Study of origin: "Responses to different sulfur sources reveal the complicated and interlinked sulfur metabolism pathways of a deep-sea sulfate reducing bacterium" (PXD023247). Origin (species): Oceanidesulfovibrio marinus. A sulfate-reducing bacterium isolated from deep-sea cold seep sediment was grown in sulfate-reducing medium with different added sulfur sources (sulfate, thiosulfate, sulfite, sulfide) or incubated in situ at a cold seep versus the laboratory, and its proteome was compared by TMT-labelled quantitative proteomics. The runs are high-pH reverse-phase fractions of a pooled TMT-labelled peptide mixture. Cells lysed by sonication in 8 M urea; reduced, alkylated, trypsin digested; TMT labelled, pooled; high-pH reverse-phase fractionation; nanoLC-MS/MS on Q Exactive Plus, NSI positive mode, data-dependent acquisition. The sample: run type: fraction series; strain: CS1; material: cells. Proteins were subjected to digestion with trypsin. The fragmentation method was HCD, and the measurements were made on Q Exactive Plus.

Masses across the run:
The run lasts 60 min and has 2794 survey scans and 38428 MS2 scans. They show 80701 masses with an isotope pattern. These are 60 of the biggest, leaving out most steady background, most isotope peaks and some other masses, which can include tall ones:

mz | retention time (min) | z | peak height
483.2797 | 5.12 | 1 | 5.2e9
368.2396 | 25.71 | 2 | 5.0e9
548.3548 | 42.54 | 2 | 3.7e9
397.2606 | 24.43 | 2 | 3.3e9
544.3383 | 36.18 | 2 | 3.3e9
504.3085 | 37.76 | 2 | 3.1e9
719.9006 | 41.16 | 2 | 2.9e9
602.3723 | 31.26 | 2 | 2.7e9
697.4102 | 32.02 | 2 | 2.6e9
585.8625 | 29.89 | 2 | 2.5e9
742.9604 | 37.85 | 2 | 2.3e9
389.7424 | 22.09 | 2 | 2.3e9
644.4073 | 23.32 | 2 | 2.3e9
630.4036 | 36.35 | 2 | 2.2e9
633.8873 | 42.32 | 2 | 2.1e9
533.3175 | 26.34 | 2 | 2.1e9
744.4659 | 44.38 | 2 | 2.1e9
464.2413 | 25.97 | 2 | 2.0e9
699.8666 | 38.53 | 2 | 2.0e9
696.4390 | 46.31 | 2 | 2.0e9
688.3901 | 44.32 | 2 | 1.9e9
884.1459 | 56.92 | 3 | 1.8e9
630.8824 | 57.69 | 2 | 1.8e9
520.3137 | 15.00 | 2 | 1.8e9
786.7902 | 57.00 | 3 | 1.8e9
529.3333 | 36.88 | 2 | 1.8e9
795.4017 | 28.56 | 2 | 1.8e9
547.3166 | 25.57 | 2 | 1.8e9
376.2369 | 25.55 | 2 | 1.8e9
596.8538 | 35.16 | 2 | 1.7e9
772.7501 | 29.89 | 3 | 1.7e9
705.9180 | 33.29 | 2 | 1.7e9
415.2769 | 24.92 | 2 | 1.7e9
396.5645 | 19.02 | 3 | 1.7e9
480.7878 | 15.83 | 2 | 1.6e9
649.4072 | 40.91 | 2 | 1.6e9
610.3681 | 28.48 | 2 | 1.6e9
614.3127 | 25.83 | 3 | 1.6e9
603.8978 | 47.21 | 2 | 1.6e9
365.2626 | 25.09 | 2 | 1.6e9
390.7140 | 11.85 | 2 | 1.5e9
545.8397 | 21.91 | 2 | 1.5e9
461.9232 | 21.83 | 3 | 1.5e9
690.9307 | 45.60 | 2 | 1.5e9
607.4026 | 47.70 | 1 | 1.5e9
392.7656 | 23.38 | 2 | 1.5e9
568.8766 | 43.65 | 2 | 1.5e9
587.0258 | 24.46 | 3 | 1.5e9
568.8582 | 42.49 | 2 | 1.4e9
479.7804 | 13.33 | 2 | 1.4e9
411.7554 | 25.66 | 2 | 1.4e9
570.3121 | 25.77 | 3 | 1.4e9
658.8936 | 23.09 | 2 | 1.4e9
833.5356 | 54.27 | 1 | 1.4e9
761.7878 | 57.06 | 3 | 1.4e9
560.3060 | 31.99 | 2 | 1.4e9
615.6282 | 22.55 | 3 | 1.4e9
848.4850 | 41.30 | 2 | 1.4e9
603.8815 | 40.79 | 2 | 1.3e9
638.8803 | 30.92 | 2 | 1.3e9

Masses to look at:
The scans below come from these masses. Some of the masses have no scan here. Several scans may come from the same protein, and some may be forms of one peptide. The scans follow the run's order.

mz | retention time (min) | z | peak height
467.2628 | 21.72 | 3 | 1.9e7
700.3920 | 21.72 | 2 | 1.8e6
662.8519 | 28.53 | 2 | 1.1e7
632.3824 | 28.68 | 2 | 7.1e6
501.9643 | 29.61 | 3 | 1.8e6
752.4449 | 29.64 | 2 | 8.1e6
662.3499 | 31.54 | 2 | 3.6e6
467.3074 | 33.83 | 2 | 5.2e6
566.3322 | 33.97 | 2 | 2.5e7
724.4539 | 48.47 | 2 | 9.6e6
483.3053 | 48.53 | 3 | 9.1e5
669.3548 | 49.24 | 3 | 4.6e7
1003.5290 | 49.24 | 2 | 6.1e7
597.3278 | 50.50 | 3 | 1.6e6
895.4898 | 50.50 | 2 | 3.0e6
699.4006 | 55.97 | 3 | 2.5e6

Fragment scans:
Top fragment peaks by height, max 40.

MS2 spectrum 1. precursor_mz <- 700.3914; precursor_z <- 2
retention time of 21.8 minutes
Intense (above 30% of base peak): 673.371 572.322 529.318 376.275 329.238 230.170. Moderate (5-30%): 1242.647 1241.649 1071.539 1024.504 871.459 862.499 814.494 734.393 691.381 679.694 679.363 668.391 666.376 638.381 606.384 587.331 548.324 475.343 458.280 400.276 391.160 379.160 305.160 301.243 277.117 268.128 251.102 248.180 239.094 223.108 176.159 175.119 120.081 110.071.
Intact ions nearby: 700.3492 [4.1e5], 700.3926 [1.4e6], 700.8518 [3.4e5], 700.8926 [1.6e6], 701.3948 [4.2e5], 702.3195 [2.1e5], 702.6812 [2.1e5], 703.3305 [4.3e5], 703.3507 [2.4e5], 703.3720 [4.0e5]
Rank 1: (tmt)-VAEHWGDK(tmt)
Est. probability: 99%
Close rivals: none
Source protein: Chloride channel protein (E8L03_11020, A0ABX6NFQ1)
Explained peaks: 110.071 = imm. H, 230.170 = whole tag, 301.243 = a1, 329.238 = b1, 376.275 = y1, 400.276 = b2, 529.318 = b3, 548.324 = y3, 638.381 = a4, 666.376 = b4, 691.381 = parent-H2O++, 871.459 = y5, 1024.504 = b7, 1071.539 = y7

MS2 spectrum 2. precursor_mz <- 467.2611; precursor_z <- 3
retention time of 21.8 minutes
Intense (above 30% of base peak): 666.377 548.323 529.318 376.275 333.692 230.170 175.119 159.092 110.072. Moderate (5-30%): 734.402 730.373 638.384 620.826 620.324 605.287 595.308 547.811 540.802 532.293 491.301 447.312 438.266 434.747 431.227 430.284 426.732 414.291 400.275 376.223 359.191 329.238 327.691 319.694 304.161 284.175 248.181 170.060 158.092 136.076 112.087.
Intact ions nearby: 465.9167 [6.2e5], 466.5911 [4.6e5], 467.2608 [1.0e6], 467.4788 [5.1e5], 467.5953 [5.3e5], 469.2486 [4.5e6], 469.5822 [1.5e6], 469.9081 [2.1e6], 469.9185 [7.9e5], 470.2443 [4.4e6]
Same neutral mass as scan 1, at another charge and at about the same time. The peaks in common include that scan's b1, b2, b3, b4, y1 and y3.
Rank 1: (tmt)-VAEHWGDK(tmt)
Est. probability: 99%
Close rivals: none
Source protein: Chloride channel protein (E8L03_11020, A0ABX6NFQ1)
Explained peaks: 110.072 = imm. H, 159.092 = imm. W, 230.170 = whole tag, 329.238 = b1, 333.692 = b4++, 359.191 = y4-NH3++, 376.275 = y1, 400.275 = b2, 426.732 = b5++, 491.301 = y2, 529.318 = b3, 548.323 = y3, 638.384 = a4, 666.377 = b4, 734.402 = y4

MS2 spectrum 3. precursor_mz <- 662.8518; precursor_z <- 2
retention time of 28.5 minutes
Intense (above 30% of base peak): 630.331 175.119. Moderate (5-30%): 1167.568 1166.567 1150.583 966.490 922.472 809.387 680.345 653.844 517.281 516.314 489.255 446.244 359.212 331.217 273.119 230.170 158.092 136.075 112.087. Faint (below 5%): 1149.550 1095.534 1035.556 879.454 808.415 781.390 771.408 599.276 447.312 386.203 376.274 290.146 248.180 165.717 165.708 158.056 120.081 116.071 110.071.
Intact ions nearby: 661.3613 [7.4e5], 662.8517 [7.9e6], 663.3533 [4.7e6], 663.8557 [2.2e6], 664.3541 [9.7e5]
Rank 1: (tmt)-ESAYEIIDR
Est. probability: 99%
Close rivals: none
Source protein: L-lactate dehydrogenase (ldh, A0ABX6NJK7)
Explained peaks: 112.087 = imm. R-NH3, 136.075 = imm. Y, 158.092 = y1-NH3, 175.119 = y1, 230.170 = whole tag, 273.119 = y2-NH3, 290.146 = y2, 331.217 = a1, 359.212 = b1, 386.203 = y3-NH3, 446.244 = b2, 516.314 = y4, 517.281 = b3, 653.844 = parent-H2O++, 680.345 = b4, 781.390 = a5, 808.415 = y6, 809.387 = b5, 879.454 = y7, 922.472 = b6, 966.490 = y8, 1035.556 = b7, 1150.583 = b8

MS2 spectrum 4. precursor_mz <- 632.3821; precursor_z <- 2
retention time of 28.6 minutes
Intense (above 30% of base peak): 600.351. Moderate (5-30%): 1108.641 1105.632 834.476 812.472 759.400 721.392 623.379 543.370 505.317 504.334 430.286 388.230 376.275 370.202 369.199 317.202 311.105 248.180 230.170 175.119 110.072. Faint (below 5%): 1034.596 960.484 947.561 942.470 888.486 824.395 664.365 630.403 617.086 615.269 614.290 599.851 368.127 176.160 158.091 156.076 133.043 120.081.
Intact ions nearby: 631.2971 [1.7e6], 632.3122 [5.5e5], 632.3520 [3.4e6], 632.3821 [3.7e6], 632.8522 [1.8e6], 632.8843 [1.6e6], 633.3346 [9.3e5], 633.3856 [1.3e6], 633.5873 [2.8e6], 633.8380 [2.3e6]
Rank 1: (tmt)-SITVEEK(tmt)
Est. probability: 90%
Close rivals: none
Source protein: Aryl sulfotransferase (E8L03_13135, A0ABX6NJB9)
Explained peaks: 230.170 = whole tag, 317.202 = b1, 376.275 = y1, 430.286 = b2, 505.317 = y2, 623.379 = parent-H2O++, 630.403 = b4, 834.476 = y5, 888.486 = b6, 947.561 = y6

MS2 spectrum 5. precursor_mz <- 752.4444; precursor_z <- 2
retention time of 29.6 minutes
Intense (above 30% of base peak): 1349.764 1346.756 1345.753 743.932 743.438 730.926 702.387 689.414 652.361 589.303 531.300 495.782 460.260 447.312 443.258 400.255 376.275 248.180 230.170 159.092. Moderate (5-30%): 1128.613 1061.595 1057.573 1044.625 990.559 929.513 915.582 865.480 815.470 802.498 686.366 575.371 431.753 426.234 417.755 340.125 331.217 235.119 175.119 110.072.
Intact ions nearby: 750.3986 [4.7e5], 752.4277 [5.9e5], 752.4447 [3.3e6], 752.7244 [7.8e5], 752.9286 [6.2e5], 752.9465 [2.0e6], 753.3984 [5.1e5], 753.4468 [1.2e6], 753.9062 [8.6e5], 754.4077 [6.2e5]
Rank 1: (tmt)-TEELLNQAK(tmt)
Est. probability: 99%
Close rivals: none
Source protein: histidine kinase (E8L03_04345, A0ABX6NF29)
Explained peaks: 230.170 = whole tag, 331.217 = b1, 376.275 = y1, 447.312 = y2, 460.260 = b2, 575.371 = y3, 589.303 = b3, 689.414 = y4, 702.387 = b4, 743.438 = parent-H2O++, 743.932 = parent-NH3++, 802.498 = y5, 815.470 = b5, 915.582 = y6, 929.513 = b6, 1044.625 = y7, 1057.573 = b7, 1128.613 = b8

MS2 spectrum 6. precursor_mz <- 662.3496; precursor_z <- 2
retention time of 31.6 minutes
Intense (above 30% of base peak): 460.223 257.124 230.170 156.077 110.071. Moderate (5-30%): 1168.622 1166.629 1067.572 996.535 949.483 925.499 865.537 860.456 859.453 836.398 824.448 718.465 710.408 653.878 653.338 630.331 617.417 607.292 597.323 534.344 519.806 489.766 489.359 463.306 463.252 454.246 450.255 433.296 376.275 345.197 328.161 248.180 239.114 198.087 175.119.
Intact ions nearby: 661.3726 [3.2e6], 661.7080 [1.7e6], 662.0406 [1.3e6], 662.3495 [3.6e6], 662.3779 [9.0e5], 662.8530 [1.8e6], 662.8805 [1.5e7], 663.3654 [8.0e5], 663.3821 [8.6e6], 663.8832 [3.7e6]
Rank 1: (tmt)-GYFLNTAATH
Est. probability: 99%
Close rivals: none
Source protein: Aryl sulfotransferase (E8L03_13135, A0ABX6NJB9)
Explained peaks: 110.071 = imm. H, 156.077 = y1, 230.170 = whole tag, 239.114 = y2-H2O, 257.124 = y2, 328.161 = y3, 450.255 = b2, 597.323 = b3, 653.338 = parent-H2O++, 710.408 = b4, 824.448 = b5, 925.499 = b6, 996.535 = b7, 1067.572 = b8, 1168.622 = b9

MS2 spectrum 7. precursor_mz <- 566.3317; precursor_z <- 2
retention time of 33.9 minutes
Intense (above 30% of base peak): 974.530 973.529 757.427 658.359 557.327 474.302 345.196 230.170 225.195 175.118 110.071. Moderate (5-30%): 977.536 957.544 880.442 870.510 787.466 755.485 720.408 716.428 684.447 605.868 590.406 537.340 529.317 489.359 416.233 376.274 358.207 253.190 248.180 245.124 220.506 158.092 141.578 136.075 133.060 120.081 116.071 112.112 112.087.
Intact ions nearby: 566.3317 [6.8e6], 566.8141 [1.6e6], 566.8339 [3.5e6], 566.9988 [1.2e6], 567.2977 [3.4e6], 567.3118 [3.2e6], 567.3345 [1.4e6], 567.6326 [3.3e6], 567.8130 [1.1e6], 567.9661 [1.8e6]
Rank 1: (tmt)-DALEVLSR
Est. probability: 99%
Close rivals: none
Source protein: histidine kinase (E8L03_04345, A0ABX6NF29)
Explained peaks: 112.087 = imm. R-NH3, 158.092 = y1-NH3, 175.118 = y1, 230.170 = whole tag, 245.124 = y2-NH3, 345.196 = b1, 358.207 = y3-NH3, 416.233 = b2, 474.302 = y4, 529.317 = b3, 557.327 = parent-H2O++, 658.359 = b4, 716.428 = y6, 757.427 = b5, 787.466 = y7, 870.510 = b6, 957.544 = b7

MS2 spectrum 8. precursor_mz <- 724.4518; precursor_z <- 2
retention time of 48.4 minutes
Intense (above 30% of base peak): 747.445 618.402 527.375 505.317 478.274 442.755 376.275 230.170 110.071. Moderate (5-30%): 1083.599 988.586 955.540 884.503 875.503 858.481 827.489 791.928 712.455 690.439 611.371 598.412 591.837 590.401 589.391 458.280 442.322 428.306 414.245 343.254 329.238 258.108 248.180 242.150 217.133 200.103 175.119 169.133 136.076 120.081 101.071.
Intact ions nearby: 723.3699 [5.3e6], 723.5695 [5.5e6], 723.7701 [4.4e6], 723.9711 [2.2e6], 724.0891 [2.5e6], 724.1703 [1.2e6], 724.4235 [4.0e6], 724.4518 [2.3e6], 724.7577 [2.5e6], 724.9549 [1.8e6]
Rank 1: (tmt)-VEMGVLTLK(tmt)
Est. probability: 90%
Close rivals: none
Source protein: histidine kinase (E8L03_04345, A0ABX6NF29)
Explained peaks: 230.170 = whole tag, 329.238 = b1, 376.275 = y1, 458.280 = b2, 590.401 = y3
Probable co-eluting peptide: (tmt)-VVVANDGAQVLQEIEK(tmt) (3+), giving 428.306 = b2, 505.317 = y2, 527.375 = b3, 598.412 = b4, 618.402 = y3, 712.455 = b5, 747.445 = y4, 875.503 = y5, 884.503 = b7, 955.540 = b8, 988.586 = y6, 1083.599 = b9

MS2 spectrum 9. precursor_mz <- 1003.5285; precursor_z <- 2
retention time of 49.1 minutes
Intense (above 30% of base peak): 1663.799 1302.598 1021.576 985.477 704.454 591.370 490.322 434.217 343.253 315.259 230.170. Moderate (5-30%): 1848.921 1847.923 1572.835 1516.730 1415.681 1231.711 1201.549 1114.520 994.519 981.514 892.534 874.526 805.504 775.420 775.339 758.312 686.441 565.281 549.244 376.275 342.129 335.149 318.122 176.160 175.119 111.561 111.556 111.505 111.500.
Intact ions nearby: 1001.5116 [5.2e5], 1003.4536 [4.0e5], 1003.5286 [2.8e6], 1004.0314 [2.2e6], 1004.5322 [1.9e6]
Rank 1: (tmt)-IFTITSEPLPEDVC(cam)R
Est. probability: 99%
Close rivals: none
Source protein: Aryl sulfotransferase (E8L03_13135, A0ABX6NJB9)
Explained peaks: 175.119 = y1, 230.170 = whole tag, 315.259 = a1, 318.122 = y2-NH3, 335.149 = y2, 342.129 = internal PED, 343.253 = b1, 434.217 = y3, 490.322 = b2, 549.244 = y4, 591.370 = b3, 686.441 = b4-H2O, 704.454 = b4, 758.312 = y6-NH3, 775.339 = y6, 805.504 = b5, 874.526 = b6-H2O, 892.534 = b6, 985.477 = y8, 994.519 = parent-H2O++, 1021.576 = b7, 1114.520 = y9, 1201.549 = y10, 1231.711 = b9, 1302.598 = y11, 1415.681 = y12, 1516.730 = y13, 1572.835 = b12, 1663.799 = y14

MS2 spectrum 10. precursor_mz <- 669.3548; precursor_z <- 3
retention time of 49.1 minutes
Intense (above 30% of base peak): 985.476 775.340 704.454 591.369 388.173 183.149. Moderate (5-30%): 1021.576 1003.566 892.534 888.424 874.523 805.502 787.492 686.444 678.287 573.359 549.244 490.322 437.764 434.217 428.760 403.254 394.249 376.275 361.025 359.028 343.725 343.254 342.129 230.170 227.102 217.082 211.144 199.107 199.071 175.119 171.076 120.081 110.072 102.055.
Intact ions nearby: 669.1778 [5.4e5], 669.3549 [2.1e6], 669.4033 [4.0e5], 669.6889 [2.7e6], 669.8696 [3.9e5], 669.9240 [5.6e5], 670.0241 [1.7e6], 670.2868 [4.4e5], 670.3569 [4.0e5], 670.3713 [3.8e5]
The same neutral mass as scan 9, at another charge and at about the same time. The peaks in common include that scan's b5, b6, b7, y1, y3, y4, y6 and y8.
Rank 1: (tmt)-IFTITSEPLPEDVC(cam)R
Est. probability: 99%
Close rivals: none
Source protein: Aryl sulfotransferase (E8L03_13135, A0ABX6NJB9)
Explained peaks: 102.055 = imm. E, 120.081 = imm. F, 175.119 = y1, 183.149 = internal PL-CO, 199.071 = internal SE-H2O, 199.107 = internal EP-CO, 211.144 = internal PL, 217.082 = internal SE, 227.102 = internal EP, 230.170 = whole tag, 342.129 = internal PED, 343.254 = b1, 388.173 = y6++, 434.217 = y3, 490.322 = b2, 549.244 = y4, 573.359 = b3-H2O, 591.369 = b3, 678.287 = y5, 686.444 = b4-H2O, 704.454 = b4, 775.340 = y6, 787.492 = b5-H2O, 805.502 = b5, 874.523 = b6-H2O, 888.424 = y7, 892.534 = b6, 985.476 = y8, 1003.566 = b7-H2O, 1021.576 = b7

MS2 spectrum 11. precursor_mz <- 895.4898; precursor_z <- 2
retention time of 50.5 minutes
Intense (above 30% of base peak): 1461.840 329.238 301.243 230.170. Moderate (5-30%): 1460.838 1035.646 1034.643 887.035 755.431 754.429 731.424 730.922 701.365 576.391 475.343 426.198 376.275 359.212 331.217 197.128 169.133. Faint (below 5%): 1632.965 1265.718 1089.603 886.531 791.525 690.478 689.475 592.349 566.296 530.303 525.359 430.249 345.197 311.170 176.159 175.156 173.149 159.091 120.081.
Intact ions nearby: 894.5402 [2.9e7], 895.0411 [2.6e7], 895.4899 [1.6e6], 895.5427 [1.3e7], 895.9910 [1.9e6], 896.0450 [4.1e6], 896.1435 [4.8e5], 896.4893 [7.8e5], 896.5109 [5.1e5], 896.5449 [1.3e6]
Rank 1: (tmt)-EAGVDLAVFEAGLGGR
Est. probability: 90%
Close rivals: none
Source protein: Dihydrofolate synthase/folylpolyglutamate synthase (E8L03_10855, A0ABX6NFM5)
Explained peaks: 120.081 = imm. F, 230.170 = whole tag, 331.217 = a1, 359.212 = b1, 430.249 = b2, 530.303 = y6, 701.365 = b5, 1089.603 = y11
Probable co-eluting peptide: (tmt)-VPVNDPFTLTVK(tmt) (2+), giving 376.275 = y1, 475.343 = y2, 525.359 = b3, 576.391 = y3, 689.475 = y4, 754.429 = b5, 1034.643 = y7

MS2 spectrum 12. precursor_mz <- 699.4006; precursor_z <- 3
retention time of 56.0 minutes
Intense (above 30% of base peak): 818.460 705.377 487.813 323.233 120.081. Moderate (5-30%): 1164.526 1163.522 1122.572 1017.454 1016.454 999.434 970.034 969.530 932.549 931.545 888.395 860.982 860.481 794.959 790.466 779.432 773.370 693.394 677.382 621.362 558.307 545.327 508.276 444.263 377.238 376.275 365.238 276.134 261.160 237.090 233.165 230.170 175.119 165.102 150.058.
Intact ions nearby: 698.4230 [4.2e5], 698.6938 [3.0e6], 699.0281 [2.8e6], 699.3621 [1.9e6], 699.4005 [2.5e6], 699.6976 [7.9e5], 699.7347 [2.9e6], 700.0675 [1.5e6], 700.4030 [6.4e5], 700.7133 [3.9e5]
Rank 1: (tmt)-FMLSAVEDITDLK(tmt)R
Est. probability: 99%
Close rivals: none
Source protein: histidine kinase (E8L03_04345, A0ABX6NF29)
Explained peaks: 120.081 = imm. F, 175.119 = y1, 230.170 = whole tag, 323.233 = y3++, 377.238 = b1, 487.813 = y6++, 508.276 = b2, 545.327 = y7++, 621.362 = b3, 693.394 = parent-H2O+++, 779.432 = b5, 794.959 = y12++, 860.481 = y13++, 860.982 = y13++ isotope, 1122.572 = b8

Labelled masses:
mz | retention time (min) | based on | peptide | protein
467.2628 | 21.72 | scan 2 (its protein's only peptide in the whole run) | (tmt)-VAEHWGDK(tmt) | Chloride channel protein (A0ABX6NFQ1) (rests on one peptide)
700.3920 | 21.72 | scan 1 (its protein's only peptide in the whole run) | (tmt)-VAEHWGDK(tmt) | Chloride channel protein (A0ABX6NFQ1) (rests on one peptide)
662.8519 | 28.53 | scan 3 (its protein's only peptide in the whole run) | (tmt)-ESAYEIIDR | ldh (rests on one peptide)
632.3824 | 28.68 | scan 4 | (tmt)-SITVEEK(tmt) | Aryl sulfotransferase (A0ABX6NJB9)
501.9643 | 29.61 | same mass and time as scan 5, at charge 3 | (tmt)-TEELLNQAK(tmt) | histidine kinase (A0ABX6NF29)
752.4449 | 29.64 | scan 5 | (tmt)-TEELLNQAK(tmt) | histidine kinase (A0ABX6NF29)
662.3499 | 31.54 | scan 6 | (tmt)-GYFLNTAATH | Aryl sulfotransferase (A0ABX6NJB9)
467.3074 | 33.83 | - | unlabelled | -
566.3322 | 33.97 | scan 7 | (tmt)-DALEVLSR | histidine kinase (A0ABX6NF29)
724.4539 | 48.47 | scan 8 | (tmt)-VEMGVLTLK(tmt) | histidine kinase (A0ABX6NF29)
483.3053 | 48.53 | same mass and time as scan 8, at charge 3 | (tmt)-VEMGVLTLK(tmt) | histidine kinase (A0ABX6NF29)
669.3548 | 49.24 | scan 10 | (tmt)-IFTITSEPLPEDVC(cam)R | Aryl sulfotransferase (A0ABX6NJB9)
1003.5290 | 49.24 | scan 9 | (tmt)-IFTITSEPLPEDVC(cam)R | Aryl sulfotransferase (A0ABX6NJB9)
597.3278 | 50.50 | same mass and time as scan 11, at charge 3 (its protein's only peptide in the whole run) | (tmt)-EAGVDLAVFEAGLGGR | Dihydrofolate synthase/folylpolyglutamate synthase (A0ABX6NFM5) (rests on one peptide)
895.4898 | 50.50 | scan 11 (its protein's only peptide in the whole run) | (tmt)-EAGVDLAVFEAGLGGR | Dihydrofolate synthase/folylpolyglutamate synthase (A0ABX6NFM5) (rests on one peptide)
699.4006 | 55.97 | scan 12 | (tmt)-FMLSAVEDITDLK(tmt)R | histidine kinase (A0ABX6NF29)

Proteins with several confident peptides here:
- Scans 4, 6, 9 and 10: 3 peptides of Aryl sulfotransferase (E8L03_13135, A0ABX6NJB9). These scans cover residues 114-128, 464-470 and 568-577 of its 626 residues.
- Scans 5, 7, 8 and 12: 4 peptides of histidine kinase (E8L03_04345, A0ABX6NF29). These scans cover residues 198-220, 291-299 and 536-543 of its 631 residues.